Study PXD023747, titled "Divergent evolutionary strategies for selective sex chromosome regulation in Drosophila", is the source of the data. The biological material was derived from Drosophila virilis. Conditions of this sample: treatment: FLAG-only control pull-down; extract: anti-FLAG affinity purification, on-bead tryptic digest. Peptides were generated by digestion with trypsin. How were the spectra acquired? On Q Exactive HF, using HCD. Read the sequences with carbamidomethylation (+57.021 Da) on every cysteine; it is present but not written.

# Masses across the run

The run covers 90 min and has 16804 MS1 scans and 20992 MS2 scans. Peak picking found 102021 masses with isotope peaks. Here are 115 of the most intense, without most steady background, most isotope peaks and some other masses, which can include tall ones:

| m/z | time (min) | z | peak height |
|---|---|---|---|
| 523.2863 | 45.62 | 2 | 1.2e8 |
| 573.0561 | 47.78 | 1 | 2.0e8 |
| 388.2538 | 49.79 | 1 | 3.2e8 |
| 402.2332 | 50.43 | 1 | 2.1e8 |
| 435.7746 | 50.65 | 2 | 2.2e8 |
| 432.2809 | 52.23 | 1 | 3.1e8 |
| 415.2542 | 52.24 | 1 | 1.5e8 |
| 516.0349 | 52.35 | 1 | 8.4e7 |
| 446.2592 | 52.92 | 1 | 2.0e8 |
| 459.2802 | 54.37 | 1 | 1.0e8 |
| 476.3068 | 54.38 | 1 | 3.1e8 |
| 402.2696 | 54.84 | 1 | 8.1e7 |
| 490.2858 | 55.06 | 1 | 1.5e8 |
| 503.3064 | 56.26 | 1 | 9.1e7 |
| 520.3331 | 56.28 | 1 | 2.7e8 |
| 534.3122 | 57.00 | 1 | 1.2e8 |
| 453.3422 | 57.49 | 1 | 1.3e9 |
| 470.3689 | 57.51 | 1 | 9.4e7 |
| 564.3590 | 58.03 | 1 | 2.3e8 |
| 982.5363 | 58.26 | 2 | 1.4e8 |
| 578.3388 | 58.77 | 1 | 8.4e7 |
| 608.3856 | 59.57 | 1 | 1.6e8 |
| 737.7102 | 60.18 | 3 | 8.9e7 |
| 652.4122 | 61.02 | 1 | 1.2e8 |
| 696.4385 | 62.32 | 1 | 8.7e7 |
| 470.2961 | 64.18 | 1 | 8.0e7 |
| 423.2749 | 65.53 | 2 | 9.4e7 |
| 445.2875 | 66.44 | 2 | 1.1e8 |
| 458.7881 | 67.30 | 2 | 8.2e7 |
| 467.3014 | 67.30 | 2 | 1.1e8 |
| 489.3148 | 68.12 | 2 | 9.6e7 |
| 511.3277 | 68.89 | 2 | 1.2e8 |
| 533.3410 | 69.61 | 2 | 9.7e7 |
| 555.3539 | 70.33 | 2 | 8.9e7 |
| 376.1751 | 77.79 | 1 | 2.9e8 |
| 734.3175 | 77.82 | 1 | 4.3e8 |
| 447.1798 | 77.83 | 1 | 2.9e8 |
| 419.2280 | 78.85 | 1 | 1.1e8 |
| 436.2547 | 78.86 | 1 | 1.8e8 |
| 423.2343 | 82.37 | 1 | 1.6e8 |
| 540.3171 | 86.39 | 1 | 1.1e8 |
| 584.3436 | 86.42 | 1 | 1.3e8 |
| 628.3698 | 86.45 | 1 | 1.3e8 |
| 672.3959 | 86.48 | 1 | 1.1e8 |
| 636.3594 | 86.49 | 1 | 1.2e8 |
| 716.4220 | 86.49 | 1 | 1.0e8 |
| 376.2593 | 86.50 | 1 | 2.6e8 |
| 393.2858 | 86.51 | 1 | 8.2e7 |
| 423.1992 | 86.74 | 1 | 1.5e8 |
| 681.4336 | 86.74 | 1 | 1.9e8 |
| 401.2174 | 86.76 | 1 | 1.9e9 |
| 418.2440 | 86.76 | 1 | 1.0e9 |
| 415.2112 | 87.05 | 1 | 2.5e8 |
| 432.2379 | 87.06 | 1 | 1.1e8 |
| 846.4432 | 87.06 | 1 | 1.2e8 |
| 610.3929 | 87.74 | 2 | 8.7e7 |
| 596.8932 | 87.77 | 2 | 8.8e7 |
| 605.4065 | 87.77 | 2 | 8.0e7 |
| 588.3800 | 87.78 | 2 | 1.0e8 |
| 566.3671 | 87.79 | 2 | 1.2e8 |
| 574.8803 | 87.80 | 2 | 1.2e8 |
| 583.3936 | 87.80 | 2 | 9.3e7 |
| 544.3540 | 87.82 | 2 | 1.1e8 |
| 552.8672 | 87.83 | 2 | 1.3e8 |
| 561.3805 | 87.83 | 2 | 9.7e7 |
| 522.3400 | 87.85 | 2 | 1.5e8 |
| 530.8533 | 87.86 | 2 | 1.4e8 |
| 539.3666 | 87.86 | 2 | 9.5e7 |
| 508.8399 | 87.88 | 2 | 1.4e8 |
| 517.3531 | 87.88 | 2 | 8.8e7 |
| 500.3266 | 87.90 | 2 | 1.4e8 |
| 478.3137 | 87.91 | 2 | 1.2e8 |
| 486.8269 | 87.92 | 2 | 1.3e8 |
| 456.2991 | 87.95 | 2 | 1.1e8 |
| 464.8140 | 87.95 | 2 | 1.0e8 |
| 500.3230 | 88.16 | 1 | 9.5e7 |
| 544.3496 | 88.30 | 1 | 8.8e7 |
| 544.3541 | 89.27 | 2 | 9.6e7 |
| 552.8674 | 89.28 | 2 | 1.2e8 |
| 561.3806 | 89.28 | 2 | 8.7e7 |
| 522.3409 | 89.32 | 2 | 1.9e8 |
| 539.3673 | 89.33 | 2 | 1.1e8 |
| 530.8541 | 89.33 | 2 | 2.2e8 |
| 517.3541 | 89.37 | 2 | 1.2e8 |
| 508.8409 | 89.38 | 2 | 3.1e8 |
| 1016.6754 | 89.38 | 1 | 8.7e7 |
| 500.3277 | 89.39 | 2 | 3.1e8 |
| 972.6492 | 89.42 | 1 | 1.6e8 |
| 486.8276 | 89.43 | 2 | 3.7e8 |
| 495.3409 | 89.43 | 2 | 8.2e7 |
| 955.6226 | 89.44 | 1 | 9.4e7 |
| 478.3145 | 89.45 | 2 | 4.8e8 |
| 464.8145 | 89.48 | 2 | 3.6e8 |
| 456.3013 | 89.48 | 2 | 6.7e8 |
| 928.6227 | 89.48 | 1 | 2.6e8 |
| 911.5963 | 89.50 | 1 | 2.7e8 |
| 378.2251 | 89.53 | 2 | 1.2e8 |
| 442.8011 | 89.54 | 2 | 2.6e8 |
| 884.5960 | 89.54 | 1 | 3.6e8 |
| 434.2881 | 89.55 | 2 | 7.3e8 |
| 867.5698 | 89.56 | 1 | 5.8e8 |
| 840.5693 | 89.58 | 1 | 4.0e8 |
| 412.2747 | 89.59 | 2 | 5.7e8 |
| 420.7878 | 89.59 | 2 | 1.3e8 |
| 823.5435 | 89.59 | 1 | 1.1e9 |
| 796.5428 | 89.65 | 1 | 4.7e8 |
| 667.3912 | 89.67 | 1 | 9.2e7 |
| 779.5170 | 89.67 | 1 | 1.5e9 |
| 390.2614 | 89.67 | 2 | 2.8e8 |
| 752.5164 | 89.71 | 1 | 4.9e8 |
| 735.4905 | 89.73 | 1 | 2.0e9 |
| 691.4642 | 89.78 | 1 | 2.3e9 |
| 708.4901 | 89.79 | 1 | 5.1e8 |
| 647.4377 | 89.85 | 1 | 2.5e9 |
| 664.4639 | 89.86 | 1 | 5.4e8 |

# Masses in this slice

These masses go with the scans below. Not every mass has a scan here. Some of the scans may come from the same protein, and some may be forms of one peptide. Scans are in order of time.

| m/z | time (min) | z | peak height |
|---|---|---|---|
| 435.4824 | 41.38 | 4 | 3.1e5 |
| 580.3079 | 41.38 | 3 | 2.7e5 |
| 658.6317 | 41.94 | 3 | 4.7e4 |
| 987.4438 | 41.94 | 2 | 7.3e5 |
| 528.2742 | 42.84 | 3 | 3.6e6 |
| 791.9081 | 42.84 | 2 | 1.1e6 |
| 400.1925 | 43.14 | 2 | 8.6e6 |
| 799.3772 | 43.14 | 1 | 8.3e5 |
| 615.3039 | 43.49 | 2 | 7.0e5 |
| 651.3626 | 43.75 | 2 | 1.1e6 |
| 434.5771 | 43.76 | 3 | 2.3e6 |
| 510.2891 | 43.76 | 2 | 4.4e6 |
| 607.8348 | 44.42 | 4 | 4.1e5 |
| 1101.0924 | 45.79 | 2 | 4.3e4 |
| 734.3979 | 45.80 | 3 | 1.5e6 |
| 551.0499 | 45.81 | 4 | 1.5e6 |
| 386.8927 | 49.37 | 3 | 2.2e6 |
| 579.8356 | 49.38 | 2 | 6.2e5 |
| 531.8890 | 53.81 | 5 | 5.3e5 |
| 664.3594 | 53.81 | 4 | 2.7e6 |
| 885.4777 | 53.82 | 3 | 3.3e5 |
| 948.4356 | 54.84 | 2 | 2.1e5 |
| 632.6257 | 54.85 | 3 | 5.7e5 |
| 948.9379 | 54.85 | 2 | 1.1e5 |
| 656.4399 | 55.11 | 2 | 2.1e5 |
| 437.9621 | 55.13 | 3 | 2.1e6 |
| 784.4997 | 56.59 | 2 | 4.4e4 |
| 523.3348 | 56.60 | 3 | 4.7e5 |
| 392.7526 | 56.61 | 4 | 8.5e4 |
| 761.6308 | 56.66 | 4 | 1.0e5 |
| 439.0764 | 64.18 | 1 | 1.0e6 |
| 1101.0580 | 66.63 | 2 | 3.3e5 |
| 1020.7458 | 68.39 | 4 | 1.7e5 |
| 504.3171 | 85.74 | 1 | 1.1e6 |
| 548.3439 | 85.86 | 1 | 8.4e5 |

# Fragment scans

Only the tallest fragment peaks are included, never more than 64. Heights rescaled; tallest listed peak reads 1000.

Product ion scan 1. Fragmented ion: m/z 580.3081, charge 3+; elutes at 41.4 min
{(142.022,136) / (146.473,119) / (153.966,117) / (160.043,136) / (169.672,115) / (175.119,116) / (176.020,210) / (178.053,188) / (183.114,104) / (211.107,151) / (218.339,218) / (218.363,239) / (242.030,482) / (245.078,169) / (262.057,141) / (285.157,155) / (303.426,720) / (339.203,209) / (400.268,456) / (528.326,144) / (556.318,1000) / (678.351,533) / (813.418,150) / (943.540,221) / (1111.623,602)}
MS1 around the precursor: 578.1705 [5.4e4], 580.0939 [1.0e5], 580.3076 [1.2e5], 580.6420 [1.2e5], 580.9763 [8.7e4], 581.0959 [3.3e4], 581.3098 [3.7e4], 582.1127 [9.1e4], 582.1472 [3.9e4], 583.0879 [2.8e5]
Peak labels:
- y1 +R, 175.119
- y3 +PK, 400.268
- y4 +Q, 528.326
- y8, 943.540
- y10 +PA, 1111.623
- y10++, 556.318
- y12++ +DE, 678.351
- y15++ +NGV, 813.418
- b3 +LNG, 285.157
- b2-NH3, 211.107
- int DE, 245.078
Ranking:
* LNGVDEPAAESKQPKR (confident)
Protein: Uncharacterized protein, isoform A (Dvir\GJ14769, B4MEJ1)

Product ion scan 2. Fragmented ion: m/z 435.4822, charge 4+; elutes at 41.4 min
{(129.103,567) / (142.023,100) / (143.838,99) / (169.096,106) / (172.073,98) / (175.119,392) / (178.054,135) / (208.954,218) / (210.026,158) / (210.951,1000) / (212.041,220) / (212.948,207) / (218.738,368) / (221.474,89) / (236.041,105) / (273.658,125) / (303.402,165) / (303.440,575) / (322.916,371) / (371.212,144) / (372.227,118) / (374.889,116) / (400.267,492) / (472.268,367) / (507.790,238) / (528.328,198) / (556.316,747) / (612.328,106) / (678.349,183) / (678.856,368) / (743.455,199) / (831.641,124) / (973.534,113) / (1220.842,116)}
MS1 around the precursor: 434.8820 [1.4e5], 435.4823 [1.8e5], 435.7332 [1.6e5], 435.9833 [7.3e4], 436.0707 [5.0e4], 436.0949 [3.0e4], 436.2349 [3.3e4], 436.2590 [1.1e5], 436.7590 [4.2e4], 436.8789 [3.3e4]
The same neutral mass as scan 1, in a different charge state and at about the same time. The peaks in common include scan 1's y1, y3, y4, y10++ and y12++.
Peak labels:
- y1 +R, 175.119
- y3 +PK, 400.267
- y4 +Q, 528.328
- y6 +SK, 743.455
- y6++, 372.227
- y8++ +AE, 472.268
- y9++ +A, 507.790
- y10++ +P, 556.316
- y10+++, 371.212
- y12++ +DE, 678.349
- y11-NH3++, 612.328
Ranking:
* LNGVDEPAAESKQPKR (confident)
Protein: Uncharacterized protein, isoform A (Dvir\GJ14769, B4MEJ1)

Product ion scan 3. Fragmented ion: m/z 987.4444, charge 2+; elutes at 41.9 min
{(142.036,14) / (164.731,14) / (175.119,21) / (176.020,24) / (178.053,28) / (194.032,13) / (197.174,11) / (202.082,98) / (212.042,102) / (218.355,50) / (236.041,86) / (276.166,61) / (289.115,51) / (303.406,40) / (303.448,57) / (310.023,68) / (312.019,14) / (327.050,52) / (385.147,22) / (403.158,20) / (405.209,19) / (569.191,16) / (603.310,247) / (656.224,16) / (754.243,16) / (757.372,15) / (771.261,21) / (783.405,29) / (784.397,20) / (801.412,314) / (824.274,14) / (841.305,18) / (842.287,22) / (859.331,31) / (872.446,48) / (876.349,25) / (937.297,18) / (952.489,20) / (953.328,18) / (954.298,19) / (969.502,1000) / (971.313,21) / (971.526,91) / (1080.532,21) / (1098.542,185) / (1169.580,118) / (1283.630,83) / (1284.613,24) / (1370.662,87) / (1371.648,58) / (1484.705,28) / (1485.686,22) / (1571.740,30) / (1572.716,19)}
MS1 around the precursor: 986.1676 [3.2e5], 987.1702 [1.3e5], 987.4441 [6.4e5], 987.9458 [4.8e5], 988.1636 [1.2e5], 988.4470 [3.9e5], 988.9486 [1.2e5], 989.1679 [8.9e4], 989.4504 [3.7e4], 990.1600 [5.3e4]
Peak labels:
- y1 +R, 175.119
- y2 +T, 276.166
- y3 +E, 405.209
- y5 +PT, 603.310
- y7 +PT, 801.412
- y8 +A, 872.446
- y9 +P, 969.502
- y10 +E, 1098.542
- y11 +A, 1169.580
- y12 +N, 1283.630
- y13 +S, 1370.662
- y14 +N, 1484.705
- y15 +S, 1571.740
- b2 +SN, 202.082
- b3 +S, 289.115
- b4 +N, 403.158
- b9, 876.349
- y7-H2O, 783.405
- y10-H2O, 1080.532
- b4-H2O, 385.147
- b9-NH3, 859.331
Ranking:
* SNSNSNSNAEPAPTPTETR (confident)
Protein: Uncharacterized protein, isoform A (Dvir\GJ14769, B4MEJ1)

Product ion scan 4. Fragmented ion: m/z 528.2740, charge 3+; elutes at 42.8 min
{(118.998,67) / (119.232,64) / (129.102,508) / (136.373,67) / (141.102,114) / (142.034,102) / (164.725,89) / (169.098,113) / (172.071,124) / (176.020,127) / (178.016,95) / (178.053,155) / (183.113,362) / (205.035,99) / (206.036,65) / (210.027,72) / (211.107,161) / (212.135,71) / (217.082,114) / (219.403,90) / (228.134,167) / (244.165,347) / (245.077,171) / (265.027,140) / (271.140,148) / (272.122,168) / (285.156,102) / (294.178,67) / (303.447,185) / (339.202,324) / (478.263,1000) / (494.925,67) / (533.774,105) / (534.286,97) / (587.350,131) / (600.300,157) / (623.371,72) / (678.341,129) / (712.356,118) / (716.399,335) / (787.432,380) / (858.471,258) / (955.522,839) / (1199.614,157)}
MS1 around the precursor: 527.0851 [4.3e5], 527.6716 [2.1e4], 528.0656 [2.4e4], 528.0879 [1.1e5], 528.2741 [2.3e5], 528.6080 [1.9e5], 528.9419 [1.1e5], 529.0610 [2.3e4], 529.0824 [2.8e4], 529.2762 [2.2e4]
Compared with scan 2, the neutral mass is about 156.10 Da lighter. Shifted by that mass, divided by the ion's charge: that scan's y3 to 244.165 (y2 here), y6 to 587.350 (y5 here), y6++ to 294.178 (y5++ here), y10++ to 478.263 (y9++ here), y12++ to 600.300 (y11++ here).
Peak labels:
- y2 +PK, 244.165
- y5 +SKQ, 587.350
- y5++, 294.178
- y6 +E, 716.399
- y7 +A, 787.432
- y8 +A, 858.471
- y9 +P, 955.522
- y9++, 478.263
- y11++ +DE, 600.300
- y13++ +GV, 678.341
- b2 +LN, 228.134
- b3 +G, 285.156
- y1-H2O, 129.102
- y10-H2O++, 533.774
- b2-NH3, 211.107
- int PA-CO, 141.102
- int PA, 169.098
- int NG, 172.071
- int ES, 217.082
- int DE, 245.077
- int NGV, 271.140
- int GVD, 272.122
Ranking:
* LNGVDEPAAESKQPK (confident)
Protein: Uncharacterized protein, isoform A (Dvir\GJ14769, B4MEJ1)

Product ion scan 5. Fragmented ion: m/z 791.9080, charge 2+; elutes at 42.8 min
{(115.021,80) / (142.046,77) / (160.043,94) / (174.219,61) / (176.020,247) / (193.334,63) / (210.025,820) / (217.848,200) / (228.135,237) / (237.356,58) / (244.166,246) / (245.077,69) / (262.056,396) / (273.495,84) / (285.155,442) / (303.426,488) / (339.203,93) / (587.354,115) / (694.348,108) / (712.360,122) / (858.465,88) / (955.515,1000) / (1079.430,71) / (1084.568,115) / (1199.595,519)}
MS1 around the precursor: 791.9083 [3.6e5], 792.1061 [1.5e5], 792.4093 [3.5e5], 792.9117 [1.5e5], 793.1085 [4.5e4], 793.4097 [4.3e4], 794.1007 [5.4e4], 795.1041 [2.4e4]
The same neutral mass as scan 4, at another charge and at about the same time. Recurring here: scan 4's b2, b3, y2, y5, y8 and y9.
Peak labels:
- y2 +PK, 244.166
- y5 +SKQ, 587.354
- y8 +AAE, 858.465
- y9 +P, 955.515
- y10 +E, 1084.568
- y11 +D, 1199.595
- b2 +LN, 228.135
- b3 +G, 285.155
- int DE, 245.077
Ranking:
* LNGVDEPAAESKQPK (confident)
Protein: Uncharacterized protein, isoform A (Dvir\GJ14769, B4MEJ1)

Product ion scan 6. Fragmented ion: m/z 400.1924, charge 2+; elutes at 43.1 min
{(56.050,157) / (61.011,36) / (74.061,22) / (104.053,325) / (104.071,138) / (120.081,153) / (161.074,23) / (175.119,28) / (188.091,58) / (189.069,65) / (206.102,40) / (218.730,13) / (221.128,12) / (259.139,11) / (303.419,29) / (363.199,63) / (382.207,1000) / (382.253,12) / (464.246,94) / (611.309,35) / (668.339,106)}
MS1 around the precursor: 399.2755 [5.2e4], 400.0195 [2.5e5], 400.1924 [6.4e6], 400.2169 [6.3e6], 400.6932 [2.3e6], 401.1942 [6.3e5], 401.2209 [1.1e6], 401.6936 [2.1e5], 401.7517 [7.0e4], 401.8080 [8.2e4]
Peak labels:
- y1 +R, 175.119
- y3 +ST, 363.199
- y4 +T, 464.246
- y5 +F, 611.309
- y6 +G, 668.339
- b2 +MG, 189.069
- y2-NH3, 259.139
- a2, 161.074
- T immonium, 74.061
- M immonium, 104.053
- F immonium, 120.081
Ranking:
* MGFTSTR (probable)
Protein: Uncharacterized protein, isoform A (Dvir\GJ14769, B4MEJ1)

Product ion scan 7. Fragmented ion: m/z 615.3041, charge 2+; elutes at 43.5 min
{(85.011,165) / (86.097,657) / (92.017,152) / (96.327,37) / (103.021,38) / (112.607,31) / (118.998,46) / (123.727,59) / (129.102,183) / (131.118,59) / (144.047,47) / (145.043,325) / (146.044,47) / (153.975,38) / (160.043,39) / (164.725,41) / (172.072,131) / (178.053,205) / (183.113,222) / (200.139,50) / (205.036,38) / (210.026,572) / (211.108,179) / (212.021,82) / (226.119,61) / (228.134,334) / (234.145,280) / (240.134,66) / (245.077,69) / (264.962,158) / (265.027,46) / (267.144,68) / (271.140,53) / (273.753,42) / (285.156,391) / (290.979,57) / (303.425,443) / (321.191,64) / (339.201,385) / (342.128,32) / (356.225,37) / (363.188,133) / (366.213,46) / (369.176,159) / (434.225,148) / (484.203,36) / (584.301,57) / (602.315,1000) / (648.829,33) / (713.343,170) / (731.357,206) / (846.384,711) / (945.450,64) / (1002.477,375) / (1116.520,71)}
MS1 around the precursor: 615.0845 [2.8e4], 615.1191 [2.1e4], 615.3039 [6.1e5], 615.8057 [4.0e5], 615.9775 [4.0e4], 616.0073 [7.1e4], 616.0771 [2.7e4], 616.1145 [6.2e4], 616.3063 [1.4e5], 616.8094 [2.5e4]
Against scan 4, this peptide measures about 353.21 Da lighter. The peaks in common include scan 4's b2 and b3. Moved by the same mass: that scan's y5 to 234.145 (y2 here), y6 to 363.188 (y3 here), y7 to 434.225 (y4 here), y9 to 602.315 (y6 here).
Peak labels:
- y2 +SK, 234.145
- y3 +E, 363.188
- y4 +A, 434.225
- y6 +PA, 602.315
- y7 +E, 731.357
- y8 +D, 846.384
- y9 +V, 945.450
- y10 +G, 1002.477
- y11 +N, 1116.520
- b2 +LN, 228.134
- b3 +G, 285.156
- y1-H2O, 129.102
- y6-H2O, 584.301
- y7-H2O, 713.343
- b2-NH3, 211.108
- b3-H2O, 267.144
- b4-H2O, 366.213
- a2, 200.139
- int NG, 172.072
- int PAA, 240.134
- int DE, 245.077
- int NGV, 271.140
- int DEP, 342.128
- int EPAA, 369.176
- L/I immonium, 86.097
Ranking:
* LNGVDEPAAESK (confident)
Protein: Uncharacterized protein, isoform A (Dvir\GJ14769, B4MEJ1)

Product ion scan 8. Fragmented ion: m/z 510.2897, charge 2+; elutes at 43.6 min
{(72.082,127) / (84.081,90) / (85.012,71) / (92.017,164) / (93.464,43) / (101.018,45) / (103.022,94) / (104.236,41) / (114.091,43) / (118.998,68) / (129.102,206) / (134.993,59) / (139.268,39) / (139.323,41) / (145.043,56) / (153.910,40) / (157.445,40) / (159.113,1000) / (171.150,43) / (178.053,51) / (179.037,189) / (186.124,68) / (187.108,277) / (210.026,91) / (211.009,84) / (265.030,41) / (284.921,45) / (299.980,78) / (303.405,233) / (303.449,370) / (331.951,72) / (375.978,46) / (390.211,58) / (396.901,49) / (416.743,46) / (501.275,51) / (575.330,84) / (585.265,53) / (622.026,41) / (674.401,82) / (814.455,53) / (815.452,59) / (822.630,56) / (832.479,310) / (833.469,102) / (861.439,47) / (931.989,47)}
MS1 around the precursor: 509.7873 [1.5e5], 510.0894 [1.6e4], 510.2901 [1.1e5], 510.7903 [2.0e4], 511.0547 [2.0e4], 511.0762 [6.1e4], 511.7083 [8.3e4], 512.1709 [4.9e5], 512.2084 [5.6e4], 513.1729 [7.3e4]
Peak labels:
- y3 +WGK, 390.211
- y5 +GK, 575.330
- y6 +V, 674.401
- y8 +GT, 832.479
- y8++, 416.743
- b2 +SV, 187.108
- b6, 501.275
- b8 +KW, 815.452
- y1-H2O, 129.102
- y2-H2O, 186.124
- y8-H2O, 814.455
- a2, 159.113
- V immonium, 72.082
- K-NH3 immonium, 84.081
Ranking:
* SVGTVGKWGK picked at isotope +1 (confident)
Protein: Uncharacterized protein, isoform A (Dvir\GJ14769, B4MEJ1)

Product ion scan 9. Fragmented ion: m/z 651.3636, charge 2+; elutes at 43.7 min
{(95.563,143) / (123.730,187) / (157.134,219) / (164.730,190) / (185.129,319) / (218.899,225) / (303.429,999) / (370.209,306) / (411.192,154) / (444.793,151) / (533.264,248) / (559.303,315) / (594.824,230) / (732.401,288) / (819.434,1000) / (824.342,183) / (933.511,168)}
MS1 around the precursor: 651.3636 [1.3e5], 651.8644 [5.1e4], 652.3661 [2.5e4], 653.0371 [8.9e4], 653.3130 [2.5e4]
Peak labels:
- y5, 533.264
- y7 +AK, 732.401
- y8 +S, 819.434
- y11++ +ANL, 559.303
- y12++ +A, 594.824
- b2 +IA, 185.129
- b4 +AN, 370.209
- a2, 157.134
Ranking:
* IAANLSAKAEASR (confident)
Protein: Uncharacterized protein, isoform A (Dvir\GJ14769, B4MEJ1)

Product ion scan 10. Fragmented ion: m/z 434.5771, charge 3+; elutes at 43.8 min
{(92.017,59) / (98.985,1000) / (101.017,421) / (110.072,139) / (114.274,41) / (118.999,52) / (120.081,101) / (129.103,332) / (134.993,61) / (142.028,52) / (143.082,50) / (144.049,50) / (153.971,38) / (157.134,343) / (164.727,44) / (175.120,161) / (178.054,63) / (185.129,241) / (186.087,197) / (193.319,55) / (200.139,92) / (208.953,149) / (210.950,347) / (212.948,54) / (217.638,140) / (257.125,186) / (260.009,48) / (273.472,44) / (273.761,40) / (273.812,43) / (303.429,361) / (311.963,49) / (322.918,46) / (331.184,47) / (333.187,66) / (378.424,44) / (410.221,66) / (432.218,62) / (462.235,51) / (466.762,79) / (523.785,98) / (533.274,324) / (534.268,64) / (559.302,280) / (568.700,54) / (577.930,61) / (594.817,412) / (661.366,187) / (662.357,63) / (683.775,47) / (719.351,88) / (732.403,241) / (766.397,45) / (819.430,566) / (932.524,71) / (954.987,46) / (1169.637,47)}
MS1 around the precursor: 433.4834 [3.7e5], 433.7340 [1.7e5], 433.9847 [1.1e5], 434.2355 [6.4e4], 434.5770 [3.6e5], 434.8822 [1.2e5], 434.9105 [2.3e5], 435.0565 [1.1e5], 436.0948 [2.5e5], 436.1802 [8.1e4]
The same neutral mass as scan 9, in a different charge state and at about the same time. The peaks in common include scan 9's b2, y5, y7, y8, y11++ and y12++.
Peak labels:
- y1 +R, 175.120
- y3 +AS, 333.187
- y4 +E, 462.235
- y5 +A, 533.274
- y6 +K, 661.366
- y6++, 331.184
- y7 +A, 732.403
- y8 +S, 819.430
- y8++, 410.221
- y9 +L, 932.524
- y9++, 466.762
- y10++ +N, 523.785
- y11++ +A, 559.302
- y12++ +A, 594.817
- b2 +IA, 185.129
- a2, 157.134
- int AAN, 257.125
Ranking:
* IAANLSAKAEASR (confident)
Protein: Uncharacterized protein, isoform A (Dvir\GJ14769, B4MEJ1)

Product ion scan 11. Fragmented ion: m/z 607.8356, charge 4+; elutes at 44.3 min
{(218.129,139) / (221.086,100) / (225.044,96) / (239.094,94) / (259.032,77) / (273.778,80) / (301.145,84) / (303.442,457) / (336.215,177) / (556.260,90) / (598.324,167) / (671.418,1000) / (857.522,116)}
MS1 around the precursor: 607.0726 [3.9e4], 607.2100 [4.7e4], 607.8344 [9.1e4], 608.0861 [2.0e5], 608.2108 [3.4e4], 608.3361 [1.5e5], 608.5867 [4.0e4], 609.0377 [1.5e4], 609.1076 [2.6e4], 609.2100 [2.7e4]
Peak labels:
- y6, 671.418
- y6++, 336.215
- y8 +SV, 857.522
- b12++, 598.324
Ranking:
* ARAKPVEASSPTSTSTSVPAVTKR (possible)
Protein: Uncharacterized protein, isoform A (Dvir\GJ14769, B4MEJ1), if the peptide is right

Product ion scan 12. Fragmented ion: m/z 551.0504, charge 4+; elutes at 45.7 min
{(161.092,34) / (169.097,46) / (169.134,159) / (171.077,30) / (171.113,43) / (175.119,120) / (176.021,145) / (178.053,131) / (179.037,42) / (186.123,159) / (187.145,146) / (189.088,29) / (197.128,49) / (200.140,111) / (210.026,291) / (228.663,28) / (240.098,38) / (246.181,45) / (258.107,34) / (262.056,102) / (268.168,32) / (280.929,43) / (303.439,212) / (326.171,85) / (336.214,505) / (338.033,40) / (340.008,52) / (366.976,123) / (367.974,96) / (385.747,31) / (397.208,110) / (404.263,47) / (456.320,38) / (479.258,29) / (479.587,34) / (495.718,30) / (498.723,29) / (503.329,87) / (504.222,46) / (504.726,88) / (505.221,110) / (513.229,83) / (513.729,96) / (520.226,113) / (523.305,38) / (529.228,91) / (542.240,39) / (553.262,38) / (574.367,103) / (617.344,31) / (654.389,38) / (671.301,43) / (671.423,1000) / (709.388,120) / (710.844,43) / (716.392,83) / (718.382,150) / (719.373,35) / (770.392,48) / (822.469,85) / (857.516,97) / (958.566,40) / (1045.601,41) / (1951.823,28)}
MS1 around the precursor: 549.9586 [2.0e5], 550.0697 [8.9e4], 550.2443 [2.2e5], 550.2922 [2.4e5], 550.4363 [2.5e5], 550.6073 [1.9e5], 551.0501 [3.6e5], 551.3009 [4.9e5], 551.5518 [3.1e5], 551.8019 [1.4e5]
Peak labels:
- y1 +R, 175.119
- y3 +TK, 404.263
- y4 +V, 503.329
- y5 +A, 574.367
- y6 +P, 671.423
- y6++, 336.214
- y7++ +V, 385.747
- y8 +S, 857.516
- y9 +T, 958.566
- y10 +S, 1045.601
- y10++, 523.305
- y12++ +ST, 617.344
- y14++ +PT, 716.392
- b2 +AK, 200.140
- y6-NH3, 654.389
- int VPA, 268.168
- int PVE, 326.171
- int PVEA, 397.208
Ranking:
* AKPVEASSPTSTSTSVPAVTKR (confident)
Protein: Uncharacterized protein, isoform A (Dvir\GJ14769, B4MEJ1)

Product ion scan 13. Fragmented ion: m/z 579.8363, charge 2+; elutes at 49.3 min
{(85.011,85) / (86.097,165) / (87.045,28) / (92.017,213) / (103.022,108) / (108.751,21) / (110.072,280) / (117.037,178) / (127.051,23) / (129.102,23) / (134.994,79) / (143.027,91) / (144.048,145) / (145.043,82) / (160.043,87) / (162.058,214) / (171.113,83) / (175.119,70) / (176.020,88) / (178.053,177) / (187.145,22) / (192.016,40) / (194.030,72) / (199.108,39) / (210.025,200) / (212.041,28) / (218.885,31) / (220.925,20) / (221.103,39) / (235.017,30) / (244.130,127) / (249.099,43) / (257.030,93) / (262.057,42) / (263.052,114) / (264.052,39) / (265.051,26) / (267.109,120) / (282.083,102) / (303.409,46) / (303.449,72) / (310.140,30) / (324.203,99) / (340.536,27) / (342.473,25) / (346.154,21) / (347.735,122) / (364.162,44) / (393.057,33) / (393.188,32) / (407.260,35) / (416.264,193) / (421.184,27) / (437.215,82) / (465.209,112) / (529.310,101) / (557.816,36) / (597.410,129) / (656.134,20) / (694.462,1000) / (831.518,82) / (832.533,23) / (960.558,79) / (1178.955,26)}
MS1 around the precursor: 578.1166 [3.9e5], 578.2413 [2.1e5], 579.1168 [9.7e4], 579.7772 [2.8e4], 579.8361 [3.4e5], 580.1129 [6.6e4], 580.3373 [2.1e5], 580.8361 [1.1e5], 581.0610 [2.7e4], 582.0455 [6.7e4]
Peak labels:
- y1 +R, 175.119
- y5, 597.410
- y6 +P, 694.462
- y6++, 347.735
- y7 +H, 831.518
- y7++, 416.264
- y8 +E, 960.558
- y9++ +P, 529.310
- b2 +TP, 199.108
- b4 +EH, 465.209
- b3-H2O, 310.140
- a2, 171.113
- a4, 437.215
- int EH-H2O, 249.099
- int EH, 267.109
- int PEH-H2O, 346.154
- int PEH, 364.162
- L/I immonium, 86.097
- H immonium, 110.072
Ranking:
* TPEHPPIVLR (confident)
Protein: Uncharacterized protein, isoform A (Dvir\GJ14769, B4MEJ1)

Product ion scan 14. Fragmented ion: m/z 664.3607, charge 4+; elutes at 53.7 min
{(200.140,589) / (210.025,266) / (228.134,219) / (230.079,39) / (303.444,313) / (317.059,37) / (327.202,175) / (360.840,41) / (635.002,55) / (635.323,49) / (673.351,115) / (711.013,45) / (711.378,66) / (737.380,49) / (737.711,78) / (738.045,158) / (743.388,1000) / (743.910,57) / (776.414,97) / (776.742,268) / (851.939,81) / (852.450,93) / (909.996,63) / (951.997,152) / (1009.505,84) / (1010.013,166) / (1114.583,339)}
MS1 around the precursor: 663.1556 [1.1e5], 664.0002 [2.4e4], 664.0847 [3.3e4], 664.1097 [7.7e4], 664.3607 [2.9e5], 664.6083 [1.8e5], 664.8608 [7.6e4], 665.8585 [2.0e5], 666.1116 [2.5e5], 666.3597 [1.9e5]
Peak labels:
- y14++, 851.939
- y16++ +SL, 951.997
- y16+++, 635.002
- y17++ +D, 1009.505
- y17+++, 673.351
- y19++ +PL, 1114.583
- y19+++, 743.388
- y20+++ +V, 776.414
- b2 +NI, 228.134
- b3 +V, 327.202
- a2, 200.140
- y20+++ isotope, 776.742
- y17++ isotope, 1010.013
Ranking:
* NIVVPLDSLCKEKENTNRPTVAR picked at isotope +1 (probable)
Protein: Uncharacterized protein, isoform A (Dvir\GJ14769, B4MEJ1)

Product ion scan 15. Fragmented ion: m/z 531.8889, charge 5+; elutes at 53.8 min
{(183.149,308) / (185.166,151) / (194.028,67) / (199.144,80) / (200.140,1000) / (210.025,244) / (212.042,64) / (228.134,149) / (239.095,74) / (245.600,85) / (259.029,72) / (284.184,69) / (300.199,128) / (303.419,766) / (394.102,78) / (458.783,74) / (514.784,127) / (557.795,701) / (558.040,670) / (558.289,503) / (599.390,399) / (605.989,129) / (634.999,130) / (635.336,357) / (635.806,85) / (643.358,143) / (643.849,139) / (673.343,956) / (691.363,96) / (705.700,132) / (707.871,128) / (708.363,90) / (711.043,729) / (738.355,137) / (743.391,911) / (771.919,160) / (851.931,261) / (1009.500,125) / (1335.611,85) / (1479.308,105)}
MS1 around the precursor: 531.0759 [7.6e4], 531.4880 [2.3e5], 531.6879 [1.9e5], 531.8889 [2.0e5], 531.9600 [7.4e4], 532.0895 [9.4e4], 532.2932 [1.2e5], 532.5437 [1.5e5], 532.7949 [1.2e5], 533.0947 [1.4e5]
Peak labels:
- y9++, 514.784
- y11++ +KE, 643.358
- y12++ +E, 707.871
- y13++ +K, 771.919
- y14++ +C, 851.931
- y15+++ +L, 605.989
- y16+++ +S, 634.999
- y17++ +D, 1009.500
- y17+++, 673.343
- y18+++ +L, 711.043
- y19+++ +P, 743.391
- b2 +NI, 228.134
- a2, 200.140
- int VV, 199.144
- y16+++ isotope, 635.336
Ranking:
* NIVVPLDSLCKEKENTNRPTVAR picked at isotope +2 (confident)
Protein: Uncharacterized protein, isoform A (Dvir\GJ14769, B4MEJ1)

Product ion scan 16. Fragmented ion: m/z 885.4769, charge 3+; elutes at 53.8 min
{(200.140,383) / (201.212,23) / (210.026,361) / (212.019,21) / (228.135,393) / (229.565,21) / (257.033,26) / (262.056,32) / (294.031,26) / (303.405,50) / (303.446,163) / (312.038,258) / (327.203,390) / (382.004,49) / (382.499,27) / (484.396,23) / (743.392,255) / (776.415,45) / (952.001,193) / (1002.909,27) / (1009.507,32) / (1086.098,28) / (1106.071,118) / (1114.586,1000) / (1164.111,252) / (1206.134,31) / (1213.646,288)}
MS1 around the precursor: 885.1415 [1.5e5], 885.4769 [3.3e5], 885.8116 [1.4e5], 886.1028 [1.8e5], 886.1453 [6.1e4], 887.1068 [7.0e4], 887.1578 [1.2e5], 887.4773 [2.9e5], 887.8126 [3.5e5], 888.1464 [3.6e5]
Peak labels:
- y16++, 952.001
- y17++ +D, 1009.507
- y19++ +PL, 1114.586
- y20++ +V, 1164.111
- y20+++, 776.415
- y21++ +V, 1213.646
- b2 +NI, 228.135
- b3 +V, 327.203
- y19-NH3++, 1106.071
- a2, 200.140
Ranking:
* NIVVPLDSLCKEKENTNRPTVAR picked at isotope +1 (possible)
Protein: Uncharacterized protein, isoform A (Dvir\GJ14769, B4MEJ1), if the peptide is right

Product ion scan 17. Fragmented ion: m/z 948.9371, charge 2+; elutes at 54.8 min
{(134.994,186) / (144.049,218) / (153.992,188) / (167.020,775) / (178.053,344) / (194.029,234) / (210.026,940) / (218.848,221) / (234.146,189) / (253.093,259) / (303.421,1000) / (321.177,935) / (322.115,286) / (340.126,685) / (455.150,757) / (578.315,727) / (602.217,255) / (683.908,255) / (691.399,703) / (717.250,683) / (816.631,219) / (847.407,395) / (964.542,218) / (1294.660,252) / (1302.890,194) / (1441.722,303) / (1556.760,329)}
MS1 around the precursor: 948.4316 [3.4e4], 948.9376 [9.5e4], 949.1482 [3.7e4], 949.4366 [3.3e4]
Peak labels:
- y2 +SK, 234.146
- y3 +S, 321.177
- y6 +GSI, 578.315
- y7 +L, 691.399
- y10 +SSV, 964.542
- y13 +DSQ, 1294.660
- y14 +F, 1441.722
- y15 +D, 1556.760
- y16++ +H, 847.407
- b3 +SDH, 340.126
- b4 +D, 455.150
- b5 +F, 602.217
- b6 +D, 717.250
- b3-H2O, 322.115
- int DH, 253.093
Ranking:
* SDHDFDSQSSVLGSISSK picked at isotope +1 (confident)
Protein: Uncharacterized protein, isoform A (Dvir\GJ14769, B4MEJ1)

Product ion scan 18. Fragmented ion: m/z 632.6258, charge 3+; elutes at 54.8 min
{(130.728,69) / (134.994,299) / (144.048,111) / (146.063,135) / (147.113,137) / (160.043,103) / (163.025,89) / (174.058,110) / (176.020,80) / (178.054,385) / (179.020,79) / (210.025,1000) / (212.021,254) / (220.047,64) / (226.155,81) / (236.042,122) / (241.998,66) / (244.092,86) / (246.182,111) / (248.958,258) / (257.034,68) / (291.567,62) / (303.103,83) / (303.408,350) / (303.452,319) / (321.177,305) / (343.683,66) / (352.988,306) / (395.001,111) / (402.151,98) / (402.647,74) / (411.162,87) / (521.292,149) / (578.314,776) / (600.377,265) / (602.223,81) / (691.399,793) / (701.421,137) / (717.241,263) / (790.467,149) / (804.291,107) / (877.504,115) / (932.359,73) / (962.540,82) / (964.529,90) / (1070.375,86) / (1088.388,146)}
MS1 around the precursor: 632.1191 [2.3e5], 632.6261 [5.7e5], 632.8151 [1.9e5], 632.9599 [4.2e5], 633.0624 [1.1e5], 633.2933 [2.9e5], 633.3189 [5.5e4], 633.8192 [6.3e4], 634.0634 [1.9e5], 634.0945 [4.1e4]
Peak labels:
- y1 +K, 147.113
- y3 +SS, 321.177
- y5 +SI, 521.292
- y6 +G, 578.314
- y7 +L, 691.399
- y8 +V, 790.467
- y9 +S, 877.504
- y10 +S, 964.529
- b5, 602.223
- b6 +D, 717.241
- b7 +S, 804.291
- b7++, 402.647
- b10-H2O, 1088.388
Ranking:
* SDHDFDSQSSVLGSISSK (confident)
Protein: Uncharacterized protein, isoform A (Dvir\GJ14769, B4MEJ1)

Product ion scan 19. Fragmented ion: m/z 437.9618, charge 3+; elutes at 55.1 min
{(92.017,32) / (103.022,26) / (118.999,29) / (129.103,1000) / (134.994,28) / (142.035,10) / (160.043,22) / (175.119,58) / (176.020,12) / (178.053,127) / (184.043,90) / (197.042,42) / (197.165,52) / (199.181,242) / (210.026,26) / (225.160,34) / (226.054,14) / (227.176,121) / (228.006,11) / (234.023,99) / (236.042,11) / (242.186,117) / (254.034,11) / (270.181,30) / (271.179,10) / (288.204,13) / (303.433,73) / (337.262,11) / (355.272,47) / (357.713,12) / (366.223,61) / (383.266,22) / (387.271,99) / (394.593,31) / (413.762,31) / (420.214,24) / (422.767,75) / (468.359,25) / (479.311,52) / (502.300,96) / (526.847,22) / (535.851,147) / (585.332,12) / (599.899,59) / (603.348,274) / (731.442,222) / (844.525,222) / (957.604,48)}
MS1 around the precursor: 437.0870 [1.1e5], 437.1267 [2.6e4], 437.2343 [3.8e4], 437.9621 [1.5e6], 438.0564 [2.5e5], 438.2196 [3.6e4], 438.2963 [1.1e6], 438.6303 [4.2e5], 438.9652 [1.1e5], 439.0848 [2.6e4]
Peak labels:
- y1 +R, 175.119
- y2 +I, 288.204
- y3 +V, 387.271
- y4 +D, 502.300
- y5 +T, 603.348
- y6 +K, 731.442
- y6++, 366.223
- y7 +I, 844.525
- y7++, 422.767
- y8 +I, 957.604
- y8++, 479.311
- y9++ +L, 535.851
- y10++ +K, 599.899
- b2 +LK, 242.186
- b3 +L, 355.272
- b4 +I, 468.359
- y2-NH3, 271.179
- y5-H2O, 585.332
- y6-NH3++, 357.713
- y7-H2O++, 413.762
- y9-H2O++, 526.847
- b2-NH3, 225.160
- b3-H2O, 337.262
- int LI-CO, 199.181
- int LI, 227.176
Ranking:
* LKLIIKTDVIR (confident)
Protein: Uncharacterized protein, isoform A (Dvir\GJ14769, B4MEJ1)

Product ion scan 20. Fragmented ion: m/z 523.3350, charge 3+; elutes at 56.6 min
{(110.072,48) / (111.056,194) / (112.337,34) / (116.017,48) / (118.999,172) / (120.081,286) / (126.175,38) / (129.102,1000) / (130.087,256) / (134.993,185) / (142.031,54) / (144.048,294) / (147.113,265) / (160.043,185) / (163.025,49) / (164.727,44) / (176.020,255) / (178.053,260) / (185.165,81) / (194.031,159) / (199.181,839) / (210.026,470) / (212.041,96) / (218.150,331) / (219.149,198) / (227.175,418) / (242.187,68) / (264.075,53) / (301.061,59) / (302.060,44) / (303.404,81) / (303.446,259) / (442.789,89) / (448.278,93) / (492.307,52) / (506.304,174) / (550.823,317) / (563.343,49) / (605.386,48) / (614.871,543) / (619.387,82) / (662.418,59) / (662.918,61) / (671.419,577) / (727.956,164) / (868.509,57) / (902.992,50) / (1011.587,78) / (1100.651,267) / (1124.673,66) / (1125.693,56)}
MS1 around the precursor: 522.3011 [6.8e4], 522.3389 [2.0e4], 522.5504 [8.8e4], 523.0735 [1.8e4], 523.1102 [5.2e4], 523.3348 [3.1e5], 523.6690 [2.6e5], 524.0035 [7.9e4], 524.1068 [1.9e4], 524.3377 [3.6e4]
Peak labels:
- y1 +K, 147.113
- y2 +A, 218.150
- y8++, 442.789
- y10 +TD, 1100.651
- y10++, 550.823
- y11++ +K, 614.871
- y12++ +I, 671.419
- y13++ +I, 727.956
- b2 +LI, 227.175
- b11++, 619.387
- y1-H2O, 129.102
- y1-NH3, 130.087
- y12-H2O++, 662.418
- a2, 199.181
- int IK, 242.187
- y12-H2O++ isotope, 662.918
Ranking:
* LIIKTDVIRNAIAK (confident)
Protein: Uncharacterized protein, isoform A (Dvir\GJ14769, B4MEJ1)

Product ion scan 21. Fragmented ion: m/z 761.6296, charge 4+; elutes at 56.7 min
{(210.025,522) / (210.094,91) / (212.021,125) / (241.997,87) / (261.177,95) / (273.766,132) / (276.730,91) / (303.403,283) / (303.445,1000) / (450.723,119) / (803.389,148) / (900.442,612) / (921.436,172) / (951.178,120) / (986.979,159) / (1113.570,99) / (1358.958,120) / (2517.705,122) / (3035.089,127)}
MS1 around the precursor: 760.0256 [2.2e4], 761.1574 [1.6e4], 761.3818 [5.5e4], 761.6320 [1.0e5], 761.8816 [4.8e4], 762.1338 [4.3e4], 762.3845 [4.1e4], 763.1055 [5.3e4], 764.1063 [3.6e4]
Peak labels:
- y7, 803.389
- y8 +P, 900.442
- y8++, 450.723
- b19++, 986.979
- b18-H2O++, 921.436
Ranking:
* SRGSSVITSDLETSQHSSLVAPPSDIESR picked at isotope +1 (possible)
Protein: Uncharacterized protein, isoform A (Dvir\GJ14769, B4MEJ1), if the peptide is right

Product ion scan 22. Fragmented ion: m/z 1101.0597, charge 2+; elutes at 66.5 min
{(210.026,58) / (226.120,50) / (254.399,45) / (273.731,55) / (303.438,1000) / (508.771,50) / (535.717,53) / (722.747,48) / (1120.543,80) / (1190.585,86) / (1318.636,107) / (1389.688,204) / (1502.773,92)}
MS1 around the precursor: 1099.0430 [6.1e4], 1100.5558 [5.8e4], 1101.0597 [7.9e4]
Peak labels:
- y10, 1190.585
- y11 +Q, 1318.636
- y12 +A, 1389.688
- y13 +L, 1502.773
Ranking:
* GNSTPQLLAQAVQEESCVIR picked at isotope +1 (possible)
Protein: Uncharacterized protein, isoform A (Dvir\GJ14769, B4MEJ1), if the peptide is right

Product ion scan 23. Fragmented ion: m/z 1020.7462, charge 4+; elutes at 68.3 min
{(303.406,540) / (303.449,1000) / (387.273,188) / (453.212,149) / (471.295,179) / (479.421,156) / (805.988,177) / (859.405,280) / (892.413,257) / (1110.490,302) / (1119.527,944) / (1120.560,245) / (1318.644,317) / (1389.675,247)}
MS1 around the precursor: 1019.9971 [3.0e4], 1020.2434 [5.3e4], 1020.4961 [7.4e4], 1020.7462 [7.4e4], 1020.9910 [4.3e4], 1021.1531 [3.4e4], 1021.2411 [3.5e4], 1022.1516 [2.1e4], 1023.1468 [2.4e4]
Peak labels:
- y3 +VIR, 387.273
- y7, 892.413
- y9 +VQ, 1119.527
- y11 +QA, 1318.644
- y12 +A, 1389.675
- b22-NH3++, 1110.490
Ranking:
* SDHDFDSQSSVLGSISSKGNSTPQLLAQAVQEESCVIR picked at isotope +3 (possible)
Protein: Uncharacterized protein, isoform A (Dvir\GJ14769, B4MEJ1), if the peptide is right

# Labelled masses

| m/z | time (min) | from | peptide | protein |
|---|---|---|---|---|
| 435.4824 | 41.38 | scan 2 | LNGVDEPAAESKQPKR | Uncharacterized protein, isoform A (B4MEJ1) |
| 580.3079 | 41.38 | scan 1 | LNGVDEPAAESKQPKR | Uncharacterized protein, isoform A (B4MEJ1) |
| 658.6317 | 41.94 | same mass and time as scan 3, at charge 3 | SNSNSNSNAEPAPTPTETR | Uncharacterized protein, isoform A (B4MEJ1) |
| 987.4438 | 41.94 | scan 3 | SNSNSNSNAEPAPTPTETR | Uncharacterized protein, isoform A (B4MEJ1) |
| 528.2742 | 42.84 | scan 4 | LNGVDEPAAESKQPK | Uncharacterized protein, isoform A (B4MEJ1) |
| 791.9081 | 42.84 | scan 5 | LNGVDEPAAESKQPK | Uncharacterized protein, isoform A (B4MEJ1) |
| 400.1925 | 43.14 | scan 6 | MGFTSTR | Uncharacterized protein, isoform A (B4MEJ1) |
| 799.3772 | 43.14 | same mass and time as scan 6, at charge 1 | MGFTSTR | Uncharacterized protein, isoform A (B4MEJ1) |
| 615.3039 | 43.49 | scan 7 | LNGVDEPAAESK | Uncharacterized protein, isoform A (B4MEJ1) |
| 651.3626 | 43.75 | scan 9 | IAANLSAKAEASR | Uncharacterized protein, isoform A (B4MEJ1) |
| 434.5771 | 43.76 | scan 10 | IAANLSAKAEASR | Uncharacterized protein, isoform A (B4MEJ1) |
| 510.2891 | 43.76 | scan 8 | SVGTVGKWGK picked at isotope +1 | Uncharacterized protein, isoform A (B4MEJ1) |
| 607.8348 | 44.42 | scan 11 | ARAKPVEASSPTSTSTSVPAVTKR (uncertain) | Uncharacterized protein, isoform A (B4MEJ1), if the peptide is right |
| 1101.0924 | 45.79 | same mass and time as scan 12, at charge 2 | AKPVEASSPTSTSTSVPAVTKR | Uncharacterized protein, isoform A (B4MEJ1) |
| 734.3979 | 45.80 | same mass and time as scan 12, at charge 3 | AKPVEASSPTSTSTSVPAVTKR | Uncharacterized protein, isoform A (B4MEJ1) |
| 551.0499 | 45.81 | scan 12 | AKPVEASSPTSTSTSVPAVTKR | Uncharacterized protein, isoform A (B4MEJ1) |
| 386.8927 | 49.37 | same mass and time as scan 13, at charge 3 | TPEHPPIVLR | Uncharacterized protein, isoform A (B4MEJ1) |
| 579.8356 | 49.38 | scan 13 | TPEHPPIVLR | Uncharacterized protein, isoform A (B4MEJ1) |
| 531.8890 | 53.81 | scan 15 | NIVVPLDSLCKEKENTNRPTVAR picked at isotope +2 | Uncharacterized protein, isoform A (B4MEJ1) |
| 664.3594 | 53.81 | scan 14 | NIVVPLDSLCKEKENTNRPTVAR picked at isotope +1 | Uncharacterized protein, isoform A (B4MEJ1) |
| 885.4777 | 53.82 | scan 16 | NIVVPLDSLCKEKENTNRPTVAR picked at isotope +1 (uncertain) | Uncharacterized protein, isoform A (B4MEJ1), if the peptide is right |
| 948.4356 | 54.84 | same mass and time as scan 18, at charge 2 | SDHDFDSQSSVLGSISSK | Uncharacterized protein, isoform A (B4MEJ1) |
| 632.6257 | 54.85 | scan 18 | SDHDFDSQSSVLGSISSK | Uncharacterized protein, isoform A (B4MEJ1) |
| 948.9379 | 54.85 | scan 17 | SDHDFDSQSSVLGSISSK picked at isotope +1 | Uncharacterized protein, isoform A (B4MEJ1) |
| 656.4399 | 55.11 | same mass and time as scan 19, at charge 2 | LKLIIKTDVIR | Uncharacterized protein, isoform A (B4MEJ1) |
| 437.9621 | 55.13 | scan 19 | LKLIIKTDVIR | Uncharacterized protein, isoform A (B4MEJ1) |
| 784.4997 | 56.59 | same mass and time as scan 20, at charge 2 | LIIKTDVIRNAIAK | Uncharacterized protein, isoform A (B4MEJ1) |
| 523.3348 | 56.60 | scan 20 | LIIKTDVIRNAIAK | Uncharacterized protein, isoform A (B4MEJ1) |
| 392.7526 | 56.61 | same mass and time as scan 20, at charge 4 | LIIKTDVIRNAIAK | Uncharacterized protein, isoform A (B4MEJ1) |
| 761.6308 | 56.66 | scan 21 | SRGSSVITSDLETSQHSSLVAPPSDIESR picked at isotope +1 (uncertain) | Uncharacterized protein, isoform A (B4MEJ1), if the peptide is right |
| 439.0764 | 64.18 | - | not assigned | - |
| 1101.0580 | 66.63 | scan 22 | GNSTPQLLAQAVQEESCVIR picked at isotope +1 (uncertain) | Uncharacterized protein, isoform A (B4MEJ1), if the peptide is right |
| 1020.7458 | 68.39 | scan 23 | SDHDFDSQSSVLGSISSKGNSTPQLLAQAVQEESCVIR picked at isotope +3 (uncertain) | Uncharacterized protein, isoform A (B4MEJ1), if the peptide is right |
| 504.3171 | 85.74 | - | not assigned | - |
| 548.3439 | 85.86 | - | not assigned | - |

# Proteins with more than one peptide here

- Scans 1, 2, 3, 4, 5, 6, 7, 8, 9, 10, 12, 13, 14, 15, 17, 18, 19 and 20: 13 peptides of Uncharacterized protein, isoform A (Dvir\GJ14769, B4MEJ1). These scans cover residues 7-46, 342-351, 491-506, 616-633, 737-752, 761-779, 784-805 and 867-879 of its 1860 residues. Scans 11, 16, 21, 22 and 23 may belong here too.